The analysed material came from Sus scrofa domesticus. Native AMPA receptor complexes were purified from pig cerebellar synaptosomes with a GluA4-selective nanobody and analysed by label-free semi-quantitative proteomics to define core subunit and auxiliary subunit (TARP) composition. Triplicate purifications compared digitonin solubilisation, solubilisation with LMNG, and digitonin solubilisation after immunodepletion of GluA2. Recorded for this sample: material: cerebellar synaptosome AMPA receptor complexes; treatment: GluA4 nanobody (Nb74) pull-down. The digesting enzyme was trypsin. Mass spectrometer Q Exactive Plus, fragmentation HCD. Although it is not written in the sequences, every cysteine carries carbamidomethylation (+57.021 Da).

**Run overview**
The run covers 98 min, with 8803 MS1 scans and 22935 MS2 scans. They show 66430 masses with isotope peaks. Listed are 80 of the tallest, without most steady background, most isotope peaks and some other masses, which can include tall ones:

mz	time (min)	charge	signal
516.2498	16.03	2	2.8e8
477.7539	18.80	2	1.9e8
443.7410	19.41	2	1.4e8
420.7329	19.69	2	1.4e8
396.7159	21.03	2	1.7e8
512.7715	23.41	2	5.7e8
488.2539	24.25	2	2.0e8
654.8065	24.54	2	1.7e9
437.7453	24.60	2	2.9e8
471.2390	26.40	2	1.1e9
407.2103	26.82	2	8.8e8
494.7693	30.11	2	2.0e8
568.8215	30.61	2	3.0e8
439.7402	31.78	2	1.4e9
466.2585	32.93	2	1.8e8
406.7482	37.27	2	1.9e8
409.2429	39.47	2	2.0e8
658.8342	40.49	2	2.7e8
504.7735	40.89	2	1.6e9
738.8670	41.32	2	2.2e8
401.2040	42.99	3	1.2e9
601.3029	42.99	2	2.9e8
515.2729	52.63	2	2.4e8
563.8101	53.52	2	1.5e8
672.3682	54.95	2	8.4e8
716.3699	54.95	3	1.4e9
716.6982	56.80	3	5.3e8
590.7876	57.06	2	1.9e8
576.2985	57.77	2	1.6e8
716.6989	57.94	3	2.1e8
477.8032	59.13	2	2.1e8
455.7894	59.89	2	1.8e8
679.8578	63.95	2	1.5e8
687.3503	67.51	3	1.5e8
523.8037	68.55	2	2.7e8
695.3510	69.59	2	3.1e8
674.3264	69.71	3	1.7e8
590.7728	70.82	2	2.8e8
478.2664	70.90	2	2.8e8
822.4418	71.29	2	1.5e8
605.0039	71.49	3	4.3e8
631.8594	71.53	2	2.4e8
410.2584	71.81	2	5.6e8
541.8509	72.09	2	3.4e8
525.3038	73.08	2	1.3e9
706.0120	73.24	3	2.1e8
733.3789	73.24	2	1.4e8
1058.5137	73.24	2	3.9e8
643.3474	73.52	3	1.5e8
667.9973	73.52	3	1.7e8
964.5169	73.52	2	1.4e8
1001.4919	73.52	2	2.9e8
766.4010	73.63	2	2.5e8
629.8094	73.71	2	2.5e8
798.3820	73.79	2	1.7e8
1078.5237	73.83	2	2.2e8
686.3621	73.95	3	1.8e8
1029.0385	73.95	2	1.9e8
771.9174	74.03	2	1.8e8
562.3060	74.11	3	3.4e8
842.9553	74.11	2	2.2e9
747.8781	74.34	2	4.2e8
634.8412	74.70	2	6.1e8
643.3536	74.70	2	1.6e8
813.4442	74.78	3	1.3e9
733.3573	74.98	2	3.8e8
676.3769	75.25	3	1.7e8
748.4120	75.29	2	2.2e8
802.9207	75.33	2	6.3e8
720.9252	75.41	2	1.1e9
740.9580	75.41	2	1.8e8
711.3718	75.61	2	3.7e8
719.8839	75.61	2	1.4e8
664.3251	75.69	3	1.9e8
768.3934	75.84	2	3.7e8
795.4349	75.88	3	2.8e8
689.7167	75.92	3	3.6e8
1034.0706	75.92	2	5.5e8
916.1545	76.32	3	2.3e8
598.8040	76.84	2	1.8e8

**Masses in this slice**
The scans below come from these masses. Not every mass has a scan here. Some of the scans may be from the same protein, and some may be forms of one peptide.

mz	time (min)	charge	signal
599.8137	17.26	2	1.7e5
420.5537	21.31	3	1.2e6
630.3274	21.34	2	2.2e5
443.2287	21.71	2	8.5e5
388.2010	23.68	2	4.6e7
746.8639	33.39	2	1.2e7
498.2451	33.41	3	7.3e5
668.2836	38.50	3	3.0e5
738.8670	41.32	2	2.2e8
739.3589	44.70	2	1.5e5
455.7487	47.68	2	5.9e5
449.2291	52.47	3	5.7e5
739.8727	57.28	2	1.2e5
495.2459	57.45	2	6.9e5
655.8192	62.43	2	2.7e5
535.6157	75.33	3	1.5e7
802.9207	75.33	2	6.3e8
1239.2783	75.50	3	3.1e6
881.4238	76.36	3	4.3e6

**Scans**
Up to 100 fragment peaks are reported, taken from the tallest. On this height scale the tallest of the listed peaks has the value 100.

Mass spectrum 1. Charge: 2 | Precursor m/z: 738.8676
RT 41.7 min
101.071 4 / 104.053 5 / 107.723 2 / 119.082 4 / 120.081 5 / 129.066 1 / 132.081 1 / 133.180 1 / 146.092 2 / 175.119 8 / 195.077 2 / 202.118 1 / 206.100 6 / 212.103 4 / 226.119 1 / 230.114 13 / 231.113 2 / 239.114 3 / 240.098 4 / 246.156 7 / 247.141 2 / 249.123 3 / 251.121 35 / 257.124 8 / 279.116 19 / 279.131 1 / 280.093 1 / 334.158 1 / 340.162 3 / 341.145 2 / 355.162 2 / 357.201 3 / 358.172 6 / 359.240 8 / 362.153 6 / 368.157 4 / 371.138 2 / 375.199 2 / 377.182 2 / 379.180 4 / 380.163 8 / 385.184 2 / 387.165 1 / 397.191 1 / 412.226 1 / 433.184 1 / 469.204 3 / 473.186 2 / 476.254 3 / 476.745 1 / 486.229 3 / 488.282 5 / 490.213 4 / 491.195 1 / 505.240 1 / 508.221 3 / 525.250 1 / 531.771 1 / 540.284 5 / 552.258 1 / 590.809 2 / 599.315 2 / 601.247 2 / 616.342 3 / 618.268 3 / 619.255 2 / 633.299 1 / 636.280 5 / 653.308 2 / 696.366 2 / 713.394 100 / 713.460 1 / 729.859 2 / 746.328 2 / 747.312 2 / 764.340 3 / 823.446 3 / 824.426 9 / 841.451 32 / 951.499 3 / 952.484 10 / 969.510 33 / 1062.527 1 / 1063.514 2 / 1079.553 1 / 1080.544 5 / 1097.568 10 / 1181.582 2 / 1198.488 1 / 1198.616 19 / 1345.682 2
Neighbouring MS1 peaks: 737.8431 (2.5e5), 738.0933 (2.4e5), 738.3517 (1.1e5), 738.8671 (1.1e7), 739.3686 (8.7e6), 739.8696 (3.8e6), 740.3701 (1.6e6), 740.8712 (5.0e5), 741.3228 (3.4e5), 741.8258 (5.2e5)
Ion assignments: 713.39 is y6; 251.12 is a2; 969.51 is y8; 841.45 is y7; 279.12 is b2; 1198.62 is y10; 230.11 is int(TQ); 1097.57 is y9; 952.48 is y8-NH3; 824.43 is y7-NH3; 359.24 is y3; 257.12 is int(QQ); 380.16 is b3; 175.12 is y1; 246.16 is y2; 358.17 is int(TQQ); 362.15 is b3-H2O; 1080.54 is y9-NH3; 488.28 is y4; 104.05 is imm M; 120.08 is imm F; 636.28 is b5; 540.28 is y9-H2O++; 490.21 is b4-H2O; 101.07 is imm Q; 212.10 is int(TQ-H2O); 823.45 is y7-H2O; 508.22 is b4; 357.20 is y6++; 249.12 is int(FT); 951.50 is y8-H2O; 764.34 is b6; 618.27 is b5-H2O; 616.34 is y5; 486.23 is int(TQQQ); 476.25 is y8-H2O++; 340.16 is int(TQQ-H2O); 1345.68 is y11; 746.33 is b6-H2O; 1181.58 is y10-NH3; 696.37 is y6-NH3; 377.18 is int(FTQ); 619.26 is b5-NH3; 231.11 is int(FT-H2O); 590.81 is y10-H2O++; 747.31 is b6-NH3; 729.86 is p-H2O++; 355.16 is int(PQE); 599.32 is y5-NH3; 385.18 is int(QQQ); 476.75 is y8-NH3++; 505.24 is int(FTQQ); 226.12 is int(QP); 1079.55 is y9-H2O; 412.23 is y7-H2O++; 491.20 is b4-NH3; 202.12 is int(TQ-CO)
Proposed peptide: MFTQQQPQELAR [99%]
Source protein: Potassium channel tetramerization domain containing 12 (KCTD12, A0A8W4FMQ4)

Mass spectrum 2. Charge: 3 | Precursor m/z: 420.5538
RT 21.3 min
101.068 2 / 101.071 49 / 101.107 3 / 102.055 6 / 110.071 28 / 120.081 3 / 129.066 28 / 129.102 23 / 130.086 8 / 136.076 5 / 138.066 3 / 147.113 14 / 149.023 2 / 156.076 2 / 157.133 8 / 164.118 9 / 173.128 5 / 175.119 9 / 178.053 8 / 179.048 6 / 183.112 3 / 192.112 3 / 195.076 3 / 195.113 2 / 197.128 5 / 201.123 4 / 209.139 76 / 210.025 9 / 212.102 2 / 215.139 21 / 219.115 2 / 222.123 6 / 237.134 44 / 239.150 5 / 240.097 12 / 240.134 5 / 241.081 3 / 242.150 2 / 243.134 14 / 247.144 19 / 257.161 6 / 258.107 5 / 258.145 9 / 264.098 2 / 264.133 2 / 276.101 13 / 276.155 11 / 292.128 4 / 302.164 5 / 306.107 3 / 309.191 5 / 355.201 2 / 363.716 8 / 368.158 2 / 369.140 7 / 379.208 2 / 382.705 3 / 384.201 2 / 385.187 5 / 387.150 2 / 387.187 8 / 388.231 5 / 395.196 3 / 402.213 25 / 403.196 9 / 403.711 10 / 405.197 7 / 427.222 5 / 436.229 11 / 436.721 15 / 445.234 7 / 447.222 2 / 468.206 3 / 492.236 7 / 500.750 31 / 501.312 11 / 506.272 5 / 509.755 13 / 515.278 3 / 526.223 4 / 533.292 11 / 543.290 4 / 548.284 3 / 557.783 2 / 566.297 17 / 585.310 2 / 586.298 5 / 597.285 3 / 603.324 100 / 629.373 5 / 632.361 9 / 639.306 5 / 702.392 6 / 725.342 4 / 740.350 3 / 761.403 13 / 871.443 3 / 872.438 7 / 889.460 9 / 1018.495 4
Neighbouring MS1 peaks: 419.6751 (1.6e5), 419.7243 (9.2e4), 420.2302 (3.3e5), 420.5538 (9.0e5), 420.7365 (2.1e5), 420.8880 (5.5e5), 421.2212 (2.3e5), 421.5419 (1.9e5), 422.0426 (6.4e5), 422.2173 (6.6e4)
Ion assignments: 101.07 is a2; 500.75 is y8-H2O++; 129.07 is b2; 129.10 is y1-H2O; 566.30 is y9++; 436.72 is y7-NH3++; 147.11 is y1; 761.40 is y6; 509.76 is y8++; 533.29 is y4; 276.16 is y2; 436.23 is y7-H2O++; 258.15 is y2-H2O; 632.36 is y5; 889.46 is y7; 387.19 is y3-H2O; 130.09 is y1-NH3; 369.14 is int(EQE-H2O); 405.20 is y3; 872.44 is y7-NH3; 445.23 is y7++; 102.06 is imm E; 1018.50 is y8; 101.11 is imm K; 871.44 is y7-H2O; 515.28 is y4-H2O; 557.78 is y9-NH3++; 242.15 is b3; 387.15 is int(EQE)
Proposed peptide: GALEQEVKEEK [99%]
Source protein: Calmegin (CLGN, A0A8D0V695)

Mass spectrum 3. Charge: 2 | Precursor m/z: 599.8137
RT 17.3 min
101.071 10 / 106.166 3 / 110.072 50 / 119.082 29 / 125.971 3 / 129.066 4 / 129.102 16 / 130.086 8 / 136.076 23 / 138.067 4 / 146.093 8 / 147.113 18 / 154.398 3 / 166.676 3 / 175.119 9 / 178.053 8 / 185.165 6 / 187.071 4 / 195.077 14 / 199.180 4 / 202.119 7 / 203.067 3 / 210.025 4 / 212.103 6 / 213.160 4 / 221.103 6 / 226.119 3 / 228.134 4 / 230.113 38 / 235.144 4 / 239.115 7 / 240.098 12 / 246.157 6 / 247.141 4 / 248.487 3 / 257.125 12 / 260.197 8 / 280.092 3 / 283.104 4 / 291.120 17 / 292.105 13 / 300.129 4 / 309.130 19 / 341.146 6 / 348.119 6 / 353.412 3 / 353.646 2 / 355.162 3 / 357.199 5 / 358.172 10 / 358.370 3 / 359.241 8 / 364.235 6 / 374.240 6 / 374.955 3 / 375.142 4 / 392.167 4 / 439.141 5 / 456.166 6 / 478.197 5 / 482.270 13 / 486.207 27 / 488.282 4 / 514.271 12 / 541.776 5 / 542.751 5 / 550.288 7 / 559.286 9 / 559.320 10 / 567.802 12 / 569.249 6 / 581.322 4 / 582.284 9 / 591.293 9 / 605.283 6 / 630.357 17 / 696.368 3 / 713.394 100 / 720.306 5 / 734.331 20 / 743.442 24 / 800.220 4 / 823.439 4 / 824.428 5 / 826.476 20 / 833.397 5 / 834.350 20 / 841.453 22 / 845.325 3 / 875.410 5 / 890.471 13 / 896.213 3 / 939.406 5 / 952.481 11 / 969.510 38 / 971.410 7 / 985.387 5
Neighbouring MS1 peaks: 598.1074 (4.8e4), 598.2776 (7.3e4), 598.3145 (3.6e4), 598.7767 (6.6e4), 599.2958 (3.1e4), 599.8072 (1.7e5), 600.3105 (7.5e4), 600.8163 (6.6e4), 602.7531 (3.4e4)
Against scan 1, the neutral mass is about 278.11 Da lighter. Recurring here: that scan's y1, y2, y3, y4, y6, y6++, y7 and y8. Shifted by that mass: scan 1's b4 to 230.11 (b2 here), b5 to 358.17 (b3 here).
Ion assignments: 713.39 is y6; 969.51 is y8; 230.11 is b2; 841.45 is y7; 952.48 is y8-NH3; 101.07 is imm Q; 358.17 is b3; 591.29 is p-NH3++; 175.12 is y1; 359.24 is y3; 202.12 is a2; 246.16 is y2; 212.10 is b2-H2O; 341.15 is b3-NH3; 824.43 is y7-NH3; 357.20 is y6++; 823.44 is y7-H2O; 488.28 is y4; 696.37 is y6-NH3; 355.16 is int(PQE)
Proposed peptide: TQQQPQELAR [99%]
Source protein: Potassium channel tetramerization domain containing 12 (KCTD12, A0A8W4FMQ4)

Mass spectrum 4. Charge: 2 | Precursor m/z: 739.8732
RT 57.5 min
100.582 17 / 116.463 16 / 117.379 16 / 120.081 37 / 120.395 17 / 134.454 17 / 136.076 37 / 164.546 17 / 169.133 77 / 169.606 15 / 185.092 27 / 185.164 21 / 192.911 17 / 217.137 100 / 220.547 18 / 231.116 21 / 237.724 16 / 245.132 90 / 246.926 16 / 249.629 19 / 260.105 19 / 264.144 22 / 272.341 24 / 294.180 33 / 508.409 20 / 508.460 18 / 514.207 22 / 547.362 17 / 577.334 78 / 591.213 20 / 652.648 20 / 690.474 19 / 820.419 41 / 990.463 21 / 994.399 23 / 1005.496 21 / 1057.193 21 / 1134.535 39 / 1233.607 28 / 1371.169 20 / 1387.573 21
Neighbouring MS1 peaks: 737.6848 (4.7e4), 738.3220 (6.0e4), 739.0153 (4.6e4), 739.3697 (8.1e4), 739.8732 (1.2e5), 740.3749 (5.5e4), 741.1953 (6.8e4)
Ion assignments: 217.14 is a2; 245.13 is b2; 577.33 is y5; 820.42 is y7; 1134.54 is y10; 120.08 is imm F; 294.18 is y2; 1233.61 is y11; 185.09 is int(PS); 231.12 is int(MV); 1005.50 is y9
Proposed peptide: IMVENANEPSVFK with an M+1 precursor [99%]
Source protein: Calmegin (CLGN, A0A8D0V695)

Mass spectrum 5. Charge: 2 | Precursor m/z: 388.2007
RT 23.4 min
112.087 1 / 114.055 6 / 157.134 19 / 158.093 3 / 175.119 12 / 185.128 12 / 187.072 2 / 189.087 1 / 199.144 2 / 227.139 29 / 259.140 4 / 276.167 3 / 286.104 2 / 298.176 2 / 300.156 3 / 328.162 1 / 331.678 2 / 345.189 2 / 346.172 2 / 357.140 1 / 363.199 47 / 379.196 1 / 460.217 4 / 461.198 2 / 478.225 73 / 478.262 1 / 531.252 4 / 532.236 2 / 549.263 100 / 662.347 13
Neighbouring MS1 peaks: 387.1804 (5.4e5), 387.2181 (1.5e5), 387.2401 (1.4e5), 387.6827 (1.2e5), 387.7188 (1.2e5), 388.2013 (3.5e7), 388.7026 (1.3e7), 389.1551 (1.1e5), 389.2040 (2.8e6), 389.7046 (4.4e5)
Ion assignments: 549.26 is y5; 478.23 is y4; 363.20 is y3; 227.14 is b2; 157.13 is int(LA-CO); 662.35 is y6; 175.12 is y1; 185.13 is int(LA); 114.06 is b1; 259.14 is y2-NH3; 531.25 is y5-H2O; 460.22 is y4-H2O; 276.17 is y2; 158.09 is y1-NH3; 300.16 is int(LAD); 532.24 is y5-NH3; 461.20 is y4-NH3; 298.18 is b3; 199.14 is a2; 346.17 is y3-NH3; 345.19 is y3-H2O; 331.68 is y6++; 187.07 is int(AD); 379.20 is p-H2O++; 189.09 is int(ST); 112.09 is imm R-NH3
Proposed peptide: (+42.01)-ALADSTR [99%]
Source protein: Potassium channel tetramerization domain containing 12 (KCTD12, A0A8W4FMQ4)

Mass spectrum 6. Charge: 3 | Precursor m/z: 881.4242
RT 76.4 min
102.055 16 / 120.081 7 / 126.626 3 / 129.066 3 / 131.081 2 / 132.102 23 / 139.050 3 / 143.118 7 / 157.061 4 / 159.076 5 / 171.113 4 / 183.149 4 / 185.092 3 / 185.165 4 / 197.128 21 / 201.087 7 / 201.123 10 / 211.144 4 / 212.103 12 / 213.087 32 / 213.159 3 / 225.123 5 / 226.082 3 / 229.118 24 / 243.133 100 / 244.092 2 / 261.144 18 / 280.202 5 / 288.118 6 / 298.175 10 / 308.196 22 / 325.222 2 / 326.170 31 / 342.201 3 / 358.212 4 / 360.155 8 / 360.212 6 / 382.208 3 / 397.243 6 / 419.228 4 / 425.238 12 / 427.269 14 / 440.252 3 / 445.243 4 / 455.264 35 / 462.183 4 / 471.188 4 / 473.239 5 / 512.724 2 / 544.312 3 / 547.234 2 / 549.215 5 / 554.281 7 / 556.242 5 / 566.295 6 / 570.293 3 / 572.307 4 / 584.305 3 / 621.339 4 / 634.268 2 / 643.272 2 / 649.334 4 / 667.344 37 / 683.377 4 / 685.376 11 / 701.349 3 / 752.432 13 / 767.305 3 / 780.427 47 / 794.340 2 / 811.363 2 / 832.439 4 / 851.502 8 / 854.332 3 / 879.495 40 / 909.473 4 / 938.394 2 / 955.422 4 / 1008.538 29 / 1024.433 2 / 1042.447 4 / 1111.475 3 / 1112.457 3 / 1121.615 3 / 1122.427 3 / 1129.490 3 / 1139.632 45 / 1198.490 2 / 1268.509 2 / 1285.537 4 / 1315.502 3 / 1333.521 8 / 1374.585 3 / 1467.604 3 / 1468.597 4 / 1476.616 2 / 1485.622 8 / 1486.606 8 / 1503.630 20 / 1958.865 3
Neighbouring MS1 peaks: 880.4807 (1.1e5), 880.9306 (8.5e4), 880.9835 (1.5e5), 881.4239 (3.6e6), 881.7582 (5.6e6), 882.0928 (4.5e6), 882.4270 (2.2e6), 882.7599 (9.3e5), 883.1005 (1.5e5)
Ion assignments: 243.13 is y2-H2O; 1139.63 is y10; 667.34 is int(PPLFPD); 455.26 is int(PPLF); 326.17 is int(PDI); 132.10 is y1; 308.20 is int(PPL); 1503.63 is b19; 261.14 is y2; 102.06 is imm E; 425.24 is int(PDIV); 685.38 is y6; 1486.61 is b19-NH3; 1485.62 is b19-H2O; 360.16 is int(FPD); 554.28 is int(PDIVE); 143.12 is a2; 120.08 is imm F; 360.21 is y3; 288.12 is int(SAE); 473.24 is int(LFPD); 358.21 is int(PLF); 832.44 is y7; 955.42 is b13; 683.38 is int(PLFPDI); 171.11 is b2; 1042.45 is b14; 1285.54 is b17-H2O; 1129.49 is b15; 570.29 is int(PLFPD); 1374.59 is b18; 1112.46 is b15-NH3; 342.20 is y3-H2O; 1111.48 is b15-H2O; 382.21 is b4; 1121.62 is y10-H2O; 794.34 is b11-NH3; 938.39 is b13-NH3; 811.36 is b11; 1024.43 is b14-H2O
Proposed peptide: GLPNGGGGGGSGSSSSSAEPPLFPDIVEL [90%]
Source protein: Potassium channel tetramerization domain containing 12 (KCTD12, A0A8W4FMQ4)

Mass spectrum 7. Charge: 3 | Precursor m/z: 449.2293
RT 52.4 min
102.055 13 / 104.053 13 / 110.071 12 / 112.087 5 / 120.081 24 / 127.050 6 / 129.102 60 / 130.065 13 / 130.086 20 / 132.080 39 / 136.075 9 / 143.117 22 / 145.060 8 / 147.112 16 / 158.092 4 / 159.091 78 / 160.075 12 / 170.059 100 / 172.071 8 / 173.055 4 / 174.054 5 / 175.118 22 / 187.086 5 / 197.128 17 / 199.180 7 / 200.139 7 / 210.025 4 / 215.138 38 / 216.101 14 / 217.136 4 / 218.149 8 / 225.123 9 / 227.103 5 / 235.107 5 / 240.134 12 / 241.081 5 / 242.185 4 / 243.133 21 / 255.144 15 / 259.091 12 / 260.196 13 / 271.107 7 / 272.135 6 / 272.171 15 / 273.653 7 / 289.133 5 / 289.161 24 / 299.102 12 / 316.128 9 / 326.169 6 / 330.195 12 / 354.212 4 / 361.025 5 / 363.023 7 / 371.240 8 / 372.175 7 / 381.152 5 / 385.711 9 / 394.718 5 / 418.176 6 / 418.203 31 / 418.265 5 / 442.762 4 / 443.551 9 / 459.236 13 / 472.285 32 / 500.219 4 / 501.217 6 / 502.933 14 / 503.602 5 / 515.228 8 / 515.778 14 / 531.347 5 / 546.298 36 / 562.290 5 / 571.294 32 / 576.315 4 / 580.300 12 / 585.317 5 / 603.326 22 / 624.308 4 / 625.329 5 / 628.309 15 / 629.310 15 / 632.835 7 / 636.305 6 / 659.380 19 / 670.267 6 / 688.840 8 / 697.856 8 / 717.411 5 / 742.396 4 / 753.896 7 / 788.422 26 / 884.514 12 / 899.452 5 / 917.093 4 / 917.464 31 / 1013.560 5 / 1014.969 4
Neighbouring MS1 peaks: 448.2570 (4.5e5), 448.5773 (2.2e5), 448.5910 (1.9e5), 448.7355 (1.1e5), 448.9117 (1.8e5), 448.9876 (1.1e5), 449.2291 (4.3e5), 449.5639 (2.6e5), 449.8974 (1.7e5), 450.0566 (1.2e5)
Ion assignments: 159.09 is imm W; 546.30 is y4; 571.29 is y9-H2O++; 418.20 is y3; 917.46 is y7; 788.42 is y6; 289.16 is y2; 175.12 is y1; 659.38 is y5; 515.78 is y8++; 102.06 is imm E; 459.24 is y7++; 330.20 is y5++; 580.30 is y9++; 443.55 is p-NH3+++; 316.13 is b2; 385.71 is y6-H2O++; 273.65 is y4++; 372.18 is int(EIE); 501.22 is int(EIEE); 272.14 is y2-NH3; 394.72 is y6++; 899.45 is y7-H2O; 112.09 is imm R-NH3; 158.09 is y1-NH3
Proposed peptide: WEIEELKENR [99%]
Source protein: Calmegin (CLGN, A0A8D0V695)

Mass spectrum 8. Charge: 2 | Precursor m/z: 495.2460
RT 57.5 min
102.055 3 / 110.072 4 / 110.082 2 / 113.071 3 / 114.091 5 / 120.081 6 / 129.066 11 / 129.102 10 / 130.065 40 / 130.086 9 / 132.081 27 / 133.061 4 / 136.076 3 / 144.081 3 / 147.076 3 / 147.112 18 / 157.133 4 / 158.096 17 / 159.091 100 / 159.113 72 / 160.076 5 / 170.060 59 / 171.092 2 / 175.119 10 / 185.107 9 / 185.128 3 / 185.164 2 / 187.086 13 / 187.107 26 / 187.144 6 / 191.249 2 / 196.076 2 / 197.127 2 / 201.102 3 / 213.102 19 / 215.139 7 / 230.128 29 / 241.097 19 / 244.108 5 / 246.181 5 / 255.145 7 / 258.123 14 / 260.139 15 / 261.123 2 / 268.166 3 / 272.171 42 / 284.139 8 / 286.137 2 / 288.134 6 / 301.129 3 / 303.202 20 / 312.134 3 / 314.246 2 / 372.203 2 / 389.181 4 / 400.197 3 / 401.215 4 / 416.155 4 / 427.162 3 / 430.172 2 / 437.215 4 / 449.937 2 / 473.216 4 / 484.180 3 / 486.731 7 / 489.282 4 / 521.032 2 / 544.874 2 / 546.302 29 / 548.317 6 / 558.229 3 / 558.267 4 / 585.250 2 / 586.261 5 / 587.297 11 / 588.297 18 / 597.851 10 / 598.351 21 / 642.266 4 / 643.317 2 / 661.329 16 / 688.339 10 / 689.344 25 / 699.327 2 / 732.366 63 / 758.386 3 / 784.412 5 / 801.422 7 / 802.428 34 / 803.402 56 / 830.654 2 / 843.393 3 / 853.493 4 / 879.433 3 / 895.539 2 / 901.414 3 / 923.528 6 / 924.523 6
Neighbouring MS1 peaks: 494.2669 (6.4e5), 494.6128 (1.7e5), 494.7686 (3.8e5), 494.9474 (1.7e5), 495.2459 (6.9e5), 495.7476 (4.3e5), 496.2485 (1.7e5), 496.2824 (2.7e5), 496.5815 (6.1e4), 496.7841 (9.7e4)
Ion assignments: 159.09 is imm W; 732.37 is y7; 803.40 is y8; 546.30 is y5; 230.13 is a2; 303.20 is y3; 147.11 is y1; 661.33 is y6; 258.12 is b2; 129.10 is y1-H2O; 130.09 is y1-NH3; 486.73 is p-NH3++; 246.18 is y2; 416.16 is int(DGWG); 489.28 is y4; 301.13 is int(GWG); 400.20 is int(GWGV); 643.32 is y6-H2O; 430.17 is int(ADGW)
Proposed peptide: WAADGWGVK [99%]
Source protein: Calmegin (CLGN, A0A8D0V695)

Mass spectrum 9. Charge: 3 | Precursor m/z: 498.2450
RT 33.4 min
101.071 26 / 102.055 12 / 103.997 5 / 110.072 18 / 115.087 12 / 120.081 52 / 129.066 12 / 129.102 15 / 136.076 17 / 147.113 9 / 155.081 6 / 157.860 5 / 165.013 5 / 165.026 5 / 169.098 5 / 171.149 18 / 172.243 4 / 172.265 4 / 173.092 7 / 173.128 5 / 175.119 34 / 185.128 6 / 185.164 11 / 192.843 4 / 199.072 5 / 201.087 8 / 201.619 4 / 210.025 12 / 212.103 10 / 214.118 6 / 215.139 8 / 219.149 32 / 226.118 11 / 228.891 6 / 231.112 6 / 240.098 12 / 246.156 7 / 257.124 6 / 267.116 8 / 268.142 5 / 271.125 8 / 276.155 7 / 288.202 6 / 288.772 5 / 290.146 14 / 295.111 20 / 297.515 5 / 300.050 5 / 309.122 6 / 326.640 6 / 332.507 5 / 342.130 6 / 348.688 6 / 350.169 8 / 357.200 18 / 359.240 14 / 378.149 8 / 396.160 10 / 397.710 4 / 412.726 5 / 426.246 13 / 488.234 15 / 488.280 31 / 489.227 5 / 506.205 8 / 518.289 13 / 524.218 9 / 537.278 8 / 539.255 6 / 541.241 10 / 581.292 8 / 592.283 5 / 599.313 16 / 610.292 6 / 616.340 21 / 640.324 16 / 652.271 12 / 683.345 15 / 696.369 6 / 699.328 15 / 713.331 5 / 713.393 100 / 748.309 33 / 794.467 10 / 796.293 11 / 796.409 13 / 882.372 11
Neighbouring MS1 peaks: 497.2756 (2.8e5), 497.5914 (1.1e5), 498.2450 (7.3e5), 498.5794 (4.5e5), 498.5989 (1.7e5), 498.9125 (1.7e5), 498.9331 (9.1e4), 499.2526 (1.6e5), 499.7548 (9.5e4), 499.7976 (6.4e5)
Against scan 1, this peptide measures about 15.99 Da heavier. The peaks in common include scan 1's y1, y2, y3, y4, y5, y6 and y6++. Shifted by that mass: that scan's b2 to 295.11, b3 to 396.16, b4 to 524.22, b5 to 652.27.
Ion assignments: 713.39 is y6; 120.08 is imm F; 175.12 is y1; 488.28 is y4; 101.07 is imm Q; 616.34 is y5; 295.11 is b2; 357.20 is y6++; 599.31 is y5-NH3; 359.24 is y3; 652.27 is b5; 102.06 is imm E; 396.16 is b3; 524.22 is b4; 506.21 is b4-H2O; 267.12 is a2; 378.15 is b3-H2O; 246.16 is y2; 348.69 is y6-NH3++; 696.37 is y6-NH3; 231.11 is b2-CH4SO
Proposed peptide: M(+15.99)FTQQQPQELAR [99%]
Source protein: Potassium channel tetramerization domain containing 12 (KCTD12, A0A8W4FMQ4)

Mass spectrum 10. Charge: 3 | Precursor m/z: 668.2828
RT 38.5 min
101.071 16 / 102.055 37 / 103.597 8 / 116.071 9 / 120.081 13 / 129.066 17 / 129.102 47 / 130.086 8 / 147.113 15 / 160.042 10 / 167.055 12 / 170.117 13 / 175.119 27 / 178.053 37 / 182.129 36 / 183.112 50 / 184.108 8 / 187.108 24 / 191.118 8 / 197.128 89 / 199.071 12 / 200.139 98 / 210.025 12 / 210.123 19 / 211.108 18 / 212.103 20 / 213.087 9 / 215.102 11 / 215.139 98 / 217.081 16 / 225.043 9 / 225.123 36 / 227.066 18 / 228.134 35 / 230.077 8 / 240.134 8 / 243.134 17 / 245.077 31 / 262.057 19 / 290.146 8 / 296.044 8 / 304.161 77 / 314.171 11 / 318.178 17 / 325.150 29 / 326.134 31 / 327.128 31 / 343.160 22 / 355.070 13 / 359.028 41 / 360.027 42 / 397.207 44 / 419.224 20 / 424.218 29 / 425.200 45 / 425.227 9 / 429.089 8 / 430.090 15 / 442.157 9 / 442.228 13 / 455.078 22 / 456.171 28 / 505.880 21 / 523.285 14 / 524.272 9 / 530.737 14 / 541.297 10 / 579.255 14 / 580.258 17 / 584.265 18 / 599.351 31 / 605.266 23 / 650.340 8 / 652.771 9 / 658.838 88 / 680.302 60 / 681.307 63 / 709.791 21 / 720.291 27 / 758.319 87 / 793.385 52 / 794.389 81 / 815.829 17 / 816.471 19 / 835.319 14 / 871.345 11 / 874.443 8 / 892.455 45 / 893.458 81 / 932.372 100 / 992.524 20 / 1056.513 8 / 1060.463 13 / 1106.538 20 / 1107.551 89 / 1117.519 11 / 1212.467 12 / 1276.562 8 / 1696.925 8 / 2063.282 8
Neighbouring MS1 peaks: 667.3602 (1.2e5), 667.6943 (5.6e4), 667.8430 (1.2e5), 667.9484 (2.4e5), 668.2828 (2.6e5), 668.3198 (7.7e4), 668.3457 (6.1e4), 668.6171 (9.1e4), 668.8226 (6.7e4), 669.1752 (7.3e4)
Ion assignments: 932.37 is y7; 215.14 is a2; 758.32 is y12++; 304.16 is y2; 102.06 is a1; 225.12 is b2-H2O; 327.13 is int(DPN); 456.17 is int(EDPN); 720.29 is y5; 175.12 is y1; 605.27 is y4; 709.79 is y11++; 584.27 is int(PNDEK); 243.13 is b2; 815.83 is y13++; 835.32 is y6; 530.74 is y8++; 1060.46 is y8; 871.35 is y14-H2O++; 652.77 is y10++; 442.16 is int(DPND)
Proposed peptide: EIEDPNDEKPDDWDER with an M+1 precursor [99%]
Source protein: Calmegin (CLGN, A0A8D0V695)

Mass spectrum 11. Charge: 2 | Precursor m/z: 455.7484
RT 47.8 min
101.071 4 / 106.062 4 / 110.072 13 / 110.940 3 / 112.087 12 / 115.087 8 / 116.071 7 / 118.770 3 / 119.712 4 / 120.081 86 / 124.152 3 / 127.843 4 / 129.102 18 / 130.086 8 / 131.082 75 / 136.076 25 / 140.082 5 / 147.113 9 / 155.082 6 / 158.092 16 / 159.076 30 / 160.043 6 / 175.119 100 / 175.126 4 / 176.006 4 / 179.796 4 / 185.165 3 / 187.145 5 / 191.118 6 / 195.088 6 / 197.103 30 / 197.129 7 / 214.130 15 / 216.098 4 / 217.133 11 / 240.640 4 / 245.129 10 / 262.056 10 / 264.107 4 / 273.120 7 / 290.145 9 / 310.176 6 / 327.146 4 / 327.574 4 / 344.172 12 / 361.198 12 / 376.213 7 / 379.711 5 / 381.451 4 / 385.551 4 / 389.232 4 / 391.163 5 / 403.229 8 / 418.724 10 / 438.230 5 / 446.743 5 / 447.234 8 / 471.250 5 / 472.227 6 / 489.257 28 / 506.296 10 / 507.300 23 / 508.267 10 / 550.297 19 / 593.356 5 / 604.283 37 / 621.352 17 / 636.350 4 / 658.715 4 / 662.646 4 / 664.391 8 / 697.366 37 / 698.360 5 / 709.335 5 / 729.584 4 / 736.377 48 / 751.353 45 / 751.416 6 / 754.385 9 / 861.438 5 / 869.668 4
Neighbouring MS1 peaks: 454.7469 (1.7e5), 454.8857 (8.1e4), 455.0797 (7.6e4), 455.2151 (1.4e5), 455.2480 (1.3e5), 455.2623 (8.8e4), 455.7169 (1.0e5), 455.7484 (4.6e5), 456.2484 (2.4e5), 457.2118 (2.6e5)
Ion assignments: 175.12 is y1; 120.08 is imm F; 736.38 is b6; 697.37 is y5; 197.10 is b2-NH3; 550.30 is y4; 621.35 is b5; 158.09 is y1-NH3; 214.13 is b2; 344.17 is b3-NH3; 112.09 is imm R-NH3; 361.20 is b3; 508.27 is b4; 418.72 is y6-NH3++; 290.15 is y2; 403.23 is y3; 447.23 is p-NH3++; 273.12 is y2-NH3; 593.36 is a5; 446.74 is p-H2O++
Proposed peptide: GRFFLDR [99%]
Source protein: Potassium channel tetramerization domain containing 12 (KCTD12, A0A8W4FMQ4)

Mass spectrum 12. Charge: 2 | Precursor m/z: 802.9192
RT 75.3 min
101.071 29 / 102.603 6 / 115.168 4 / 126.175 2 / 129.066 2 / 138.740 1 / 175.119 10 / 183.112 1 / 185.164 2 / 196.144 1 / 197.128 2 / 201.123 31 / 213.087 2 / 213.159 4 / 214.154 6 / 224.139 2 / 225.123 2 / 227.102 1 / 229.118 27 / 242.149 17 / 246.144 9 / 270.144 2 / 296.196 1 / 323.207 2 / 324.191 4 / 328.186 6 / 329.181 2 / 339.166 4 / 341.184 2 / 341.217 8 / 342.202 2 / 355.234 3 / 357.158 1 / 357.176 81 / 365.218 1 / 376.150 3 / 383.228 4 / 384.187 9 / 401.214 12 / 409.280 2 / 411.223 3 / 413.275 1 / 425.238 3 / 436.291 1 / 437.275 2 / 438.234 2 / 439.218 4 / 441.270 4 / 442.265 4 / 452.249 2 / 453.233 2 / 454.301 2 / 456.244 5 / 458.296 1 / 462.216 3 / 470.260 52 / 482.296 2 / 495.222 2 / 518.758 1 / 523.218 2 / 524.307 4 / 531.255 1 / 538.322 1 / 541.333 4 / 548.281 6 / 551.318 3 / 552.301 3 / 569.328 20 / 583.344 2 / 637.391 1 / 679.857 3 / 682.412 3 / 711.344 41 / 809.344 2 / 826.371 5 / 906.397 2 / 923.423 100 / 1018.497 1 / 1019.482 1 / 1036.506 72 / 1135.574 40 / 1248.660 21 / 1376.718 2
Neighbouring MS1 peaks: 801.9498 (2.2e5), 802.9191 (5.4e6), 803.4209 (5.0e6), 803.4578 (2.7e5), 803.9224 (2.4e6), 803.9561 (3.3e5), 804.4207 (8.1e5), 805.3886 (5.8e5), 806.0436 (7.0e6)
Ion assignments: 923.42 is y7; 357.18 is b3; 1036.51 is y8; 470.26 is b4; 711.34 is y5; 1135.57 is y9; 201.12 is a2; 101.07 is imm Q; 229.12 is b2; 1248.66 is y10; 569.33 is b5; 242.15 is int(LQ); 401.21 is y3; 175.12 is y1; 384.19 is y3-NH3; 341.22 is int(QLV); 214.15 is int(LQ-CO); 548.28 is y4; 826.37 is y6; 541.33 is a5; 339.17 is b3-H2O; 213.16 is int(LV); 442.27 is a4; 425.24 is int(VLPD); 462.22 is y7++; 355.23 is int(LQL); 552.30 is b5-NH3; 376.15 is int(PDY); 682.41 is b6; 679.86 is y11-H2O++; 551.32 is b5-H2O; 185.16 is int(LV-CO); 452.25 is b4-H2O; 906.40 is y7-NH3; 453.23 is b4-NH3; 523.22 is int(PDYF); 454.30 is int(LQLV); 809.34 is y6-NH3; 329.18 is a3; 213.09 is int(PD); 1376.72 is y11; 1019.48 is y8-NH3; 531.26 is y4-NH3; 227.10 is int(PE); 1018.50 is y8-H2O; 518.76 is y8++
Proposed peptide: DLQLVLPDYFPER [99%]
Source protein: Potassium channel tetramerization domain containing 12 (KCTD12, A0A8W4FMQ4)

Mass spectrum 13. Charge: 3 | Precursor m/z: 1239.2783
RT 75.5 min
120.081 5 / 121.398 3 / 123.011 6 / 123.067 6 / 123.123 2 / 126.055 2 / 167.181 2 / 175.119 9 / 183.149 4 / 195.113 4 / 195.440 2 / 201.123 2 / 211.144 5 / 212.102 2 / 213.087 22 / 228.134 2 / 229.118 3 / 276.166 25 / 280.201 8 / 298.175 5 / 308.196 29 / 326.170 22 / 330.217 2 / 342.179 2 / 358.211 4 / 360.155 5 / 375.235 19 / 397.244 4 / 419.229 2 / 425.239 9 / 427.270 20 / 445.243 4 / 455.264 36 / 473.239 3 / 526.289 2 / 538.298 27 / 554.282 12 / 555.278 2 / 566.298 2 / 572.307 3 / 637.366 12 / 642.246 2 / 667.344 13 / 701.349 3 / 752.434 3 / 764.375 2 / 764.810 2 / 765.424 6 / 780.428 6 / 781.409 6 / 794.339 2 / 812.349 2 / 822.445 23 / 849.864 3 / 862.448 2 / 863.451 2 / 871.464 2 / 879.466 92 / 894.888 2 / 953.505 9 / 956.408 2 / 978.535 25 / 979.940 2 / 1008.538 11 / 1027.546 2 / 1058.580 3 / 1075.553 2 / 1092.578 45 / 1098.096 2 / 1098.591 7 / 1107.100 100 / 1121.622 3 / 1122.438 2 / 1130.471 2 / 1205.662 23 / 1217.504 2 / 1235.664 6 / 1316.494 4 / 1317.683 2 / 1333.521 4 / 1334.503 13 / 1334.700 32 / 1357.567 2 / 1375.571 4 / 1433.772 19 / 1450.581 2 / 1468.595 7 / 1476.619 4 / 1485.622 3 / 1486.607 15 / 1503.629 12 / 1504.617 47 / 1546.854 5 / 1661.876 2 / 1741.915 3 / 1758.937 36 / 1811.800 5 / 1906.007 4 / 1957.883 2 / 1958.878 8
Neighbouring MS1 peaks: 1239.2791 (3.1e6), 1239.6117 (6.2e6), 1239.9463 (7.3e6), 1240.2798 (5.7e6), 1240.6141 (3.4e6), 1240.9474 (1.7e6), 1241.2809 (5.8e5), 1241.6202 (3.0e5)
Relative to scan 6, the neutral mass is about 1073.56 Da heavier. The peaks in common include that scan's b19. Shifted by that mass: scan 6's y1 to 1205.66 (y11 here), y2 to 1334.70 (y12 here), y3 to 1433.77 (y13 here), y6 to 1758.94 (y16 here), y7 to 1906.01 (y17 here).
Ion assignments: 1107.10 is y20++; 879.47 is y8; 1092.58 is y10; 455.26 is int(PPLF); 1758.94 is y16; 1334.70 is y12; 308.20 is int(PPL); 538.30 is y4; 276.17 is y2; 978.54 is y9; 1205.66 is y11; 822.45 is y7; 213.09 is int(PD); 326.17 is int(PDI); 1433.77 is y13; 375.24 is y3; 1486.61 is b19-NH3; 667.34 is int(PPLFPD); 554.28 is int(PDIVE); 637.37 is y5; 1503.63 is b19; 953.51 is y17++; 175.12 is y1; 425.24 is int(PDIV); 1098.59 is y20-NH3++; 765.42 is y6; 1546.85 is y14; 211.14 is int(LP); 360.16 is int(FPD); 120.08 is imm F; 183.15 is int(LP-CO); 358.21 is y3-NH3; 195.11 is int(PP); 1906.01 is y17; 1741.92 is y16-NH3; 473.24 is int(LFPD); 1485.62 is b19-H2O; 229.12 is int(DI); 1058.58 is y19++; 342.18 is int(VGGQ); 1357.57 is b18-NH3; 871.46 is y16-NH3++; 1661.88 is y15; 201.12 is int(VT); 1075.55 is y10-NH3; 1098.10 is y20-H2O++; 1317.68 is y12-NH3; 794.34 is b11-NH3; 1957.88 is b23; 863.45 is y8-NH3 isotope; 212.10 is int(PN); 862.45 is y8-NH3; 228.13 is int(LN)
Proposed peptide: GLPNGGGGGGSGSSSSSAEPPLFPDIVELNVGGQVYVTR [99%]
Source protein: Potassium channel tetramerization domain containing 12 (KCTD12, A0A8W4FMQ4)

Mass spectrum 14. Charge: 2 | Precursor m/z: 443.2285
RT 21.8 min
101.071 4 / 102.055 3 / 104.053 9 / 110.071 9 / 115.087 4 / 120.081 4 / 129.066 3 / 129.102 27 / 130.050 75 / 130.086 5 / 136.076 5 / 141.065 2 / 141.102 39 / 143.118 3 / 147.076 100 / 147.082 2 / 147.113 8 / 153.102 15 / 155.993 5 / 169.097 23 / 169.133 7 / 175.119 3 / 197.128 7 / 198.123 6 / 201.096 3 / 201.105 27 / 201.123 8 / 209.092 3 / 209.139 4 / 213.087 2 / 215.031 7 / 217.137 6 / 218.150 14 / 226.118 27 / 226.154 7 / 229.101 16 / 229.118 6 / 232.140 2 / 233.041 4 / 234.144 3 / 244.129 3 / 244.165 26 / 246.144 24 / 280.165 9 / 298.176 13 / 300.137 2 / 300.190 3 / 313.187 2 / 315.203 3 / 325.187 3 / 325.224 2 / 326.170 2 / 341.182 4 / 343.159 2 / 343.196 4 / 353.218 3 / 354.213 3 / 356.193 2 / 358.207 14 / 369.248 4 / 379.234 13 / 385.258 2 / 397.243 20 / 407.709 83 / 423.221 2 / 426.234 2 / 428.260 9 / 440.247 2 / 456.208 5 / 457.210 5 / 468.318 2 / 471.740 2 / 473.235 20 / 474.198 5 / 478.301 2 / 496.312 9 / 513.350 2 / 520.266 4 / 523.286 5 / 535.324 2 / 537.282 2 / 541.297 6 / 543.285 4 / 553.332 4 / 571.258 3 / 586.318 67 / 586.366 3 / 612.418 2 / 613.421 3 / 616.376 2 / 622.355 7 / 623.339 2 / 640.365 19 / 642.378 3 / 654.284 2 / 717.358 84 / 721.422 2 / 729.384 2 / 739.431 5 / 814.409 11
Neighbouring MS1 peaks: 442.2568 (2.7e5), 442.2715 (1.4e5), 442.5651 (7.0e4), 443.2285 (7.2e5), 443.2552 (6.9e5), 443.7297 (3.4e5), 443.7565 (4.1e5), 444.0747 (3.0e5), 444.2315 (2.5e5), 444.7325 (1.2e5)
Ion assignments: 717.36 is y6; 407.71 is y7++; 586.32 is y5; 141.10 is a2; 129.10 is y1-H2O; 244.17 is y2; 169.10 is b2; 473.24 is y4; 358.21 is y3; 814.41 is y7; 104.05 is imm M; 147.11 is y1; 226.15 is y2-H2O; 130.09 is y1-NH3; 474.20 is int(MIDN); 457.21 is int(PMID); 456.21 is y4-NH3; 341.18 is y3-NH3; 300.14 is b3; 343.16 is int(IDN)
Proposed peptide: APMIDNPK [99%]
Source protein: Calmegin (CLGN, A0A8D0V695)

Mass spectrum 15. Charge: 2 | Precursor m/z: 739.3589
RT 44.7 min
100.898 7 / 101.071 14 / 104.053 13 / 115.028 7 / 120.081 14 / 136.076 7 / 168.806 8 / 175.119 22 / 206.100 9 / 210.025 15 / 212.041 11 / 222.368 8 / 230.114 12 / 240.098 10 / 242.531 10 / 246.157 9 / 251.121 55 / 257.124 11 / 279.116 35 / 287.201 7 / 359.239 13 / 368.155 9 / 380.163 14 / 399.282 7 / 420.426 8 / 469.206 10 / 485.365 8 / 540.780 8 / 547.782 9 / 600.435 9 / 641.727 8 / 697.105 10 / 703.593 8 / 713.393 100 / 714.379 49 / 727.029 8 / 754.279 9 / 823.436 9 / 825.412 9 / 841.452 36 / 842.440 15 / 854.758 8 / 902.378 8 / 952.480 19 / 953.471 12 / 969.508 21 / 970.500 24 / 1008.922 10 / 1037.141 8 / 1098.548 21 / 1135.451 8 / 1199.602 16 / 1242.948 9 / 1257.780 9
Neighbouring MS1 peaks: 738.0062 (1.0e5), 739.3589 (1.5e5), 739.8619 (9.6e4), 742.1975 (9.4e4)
Ion assignments: 251.12 is a2; 714.38 is y6; 279.12 is b2; 970.50 is y8; 175.12 is y1; 1098.55 is y9; 952.48 is y8-H2O; 1199.60 is y10; 842.44 is y7; 120.08 is imm F; 380.16 is b3; 101.07 is imm Q; 104.05 is imm M; 359.24 is y3; 953.47 is y8-NH3; 230.11 is int(TQ); 257.12 is int(QQ); 825.41 is y7-NH3; 246.16 is y2; 540.78 is y9-H2O++
Proposed peptide: MFTQQQPQ(+0.98)ELAR [45%]; alternatively MFTQQ(+0.98)QPQELAR [15%]; alternatively MFTQQQ(+0.98)PQELAR [15%]; alternatively MFTQ(+0.98)QQPQELAR [15%]
These differ only in where the modification sits.
Source protein: Potassium channel tetramerization domain containing 12 (KCTD12, A0A8W4FMQ4)

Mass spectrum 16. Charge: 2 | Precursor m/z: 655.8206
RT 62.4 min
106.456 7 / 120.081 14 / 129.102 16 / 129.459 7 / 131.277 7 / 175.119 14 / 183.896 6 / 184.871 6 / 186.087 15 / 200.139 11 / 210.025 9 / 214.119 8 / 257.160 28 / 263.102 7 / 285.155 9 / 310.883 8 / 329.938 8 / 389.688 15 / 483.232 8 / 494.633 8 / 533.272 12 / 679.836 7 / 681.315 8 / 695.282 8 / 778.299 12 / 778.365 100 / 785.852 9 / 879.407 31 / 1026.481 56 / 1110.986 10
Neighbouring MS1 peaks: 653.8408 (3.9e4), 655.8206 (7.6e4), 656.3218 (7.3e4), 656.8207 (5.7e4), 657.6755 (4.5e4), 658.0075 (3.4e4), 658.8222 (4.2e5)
Ion assignments: 778.37 is y7; 1026.48 is y9; 879.41 is y8; 257.16 is a4; 186.09 is b3; 389.69 is y7++; 120.08 is imm F; 175.12 is y1; 533.27 is b6; 285.16 is b4; 681.32 is y6; 214.12 is int(GGV)
Proposed peptide: AGGVFTPGAAFCR [99%]
Source protein: Saccharopine dehydrogenase-like oxidoreductase (SCCPDH, A0A4X1T7E3)

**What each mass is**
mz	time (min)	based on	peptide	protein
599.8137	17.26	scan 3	TQQQPQELAR	KCTD12
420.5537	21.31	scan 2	GALEQEVKEEK	CLGN
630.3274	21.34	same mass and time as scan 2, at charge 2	GALEQEVKEEK	CLGN
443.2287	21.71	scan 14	APMIDNPK	CLGN
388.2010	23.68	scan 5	(+42.01)-ALADSTR	KCTD12
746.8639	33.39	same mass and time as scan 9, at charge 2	M(+15.99)FTQQQPQELAR	KCTD12
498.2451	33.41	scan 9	M(+15.99)FTQQQPQELAR	KCTD12
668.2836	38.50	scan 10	EIEDPNDEKPDDWDER with an M+1 precursor	CLGN
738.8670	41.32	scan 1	MFTQQQPQELAR	KCTD12
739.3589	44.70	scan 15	MFTQQQPQ(+0.98)ELAR (site uncertain)	KCTD12
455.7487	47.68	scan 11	GRFFLDR	KCTD12
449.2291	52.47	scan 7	WEIEELKENR	CLGN
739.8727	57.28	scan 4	IMVENANEPSVFK with an M+1 precursor	CLGN
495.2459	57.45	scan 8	WAADGWGVK	CLGN
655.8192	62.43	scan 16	AGGVFTPGAAFCR	SCCPDH
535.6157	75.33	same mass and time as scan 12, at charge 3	DLQLVLPDYFPER	KCTD12
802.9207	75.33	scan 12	DLQLVLPDYFPER	KCTD12
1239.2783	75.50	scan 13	GLPNGGGGGGSGSSSSSAEPPLFPDIVELNVGGQVYVTR	KCTD12
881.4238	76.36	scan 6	GLPNGGGGGGSGSSSSSAEPPLFPDIVEL	KCTD12

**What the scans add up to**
- Scans 1, 3, 5, 6, 9, 11, 12, 13 and 15: 7 peptides of Potassium channel tetramerization domain containing 12 (KCTD12, A0A8W4FMQ4). These scans cover residues 2-47, 62-73, 77-83 and 97-109 of its 326 residues.
- Scans 2, 4, 7, 8, 10 and 14: 6 peptides of Calmegin (CLGN, A0A8D0V695). These scans cover residues 95-104, 266-281, 360-367, 439-460 and 517-527 of its 610 residues.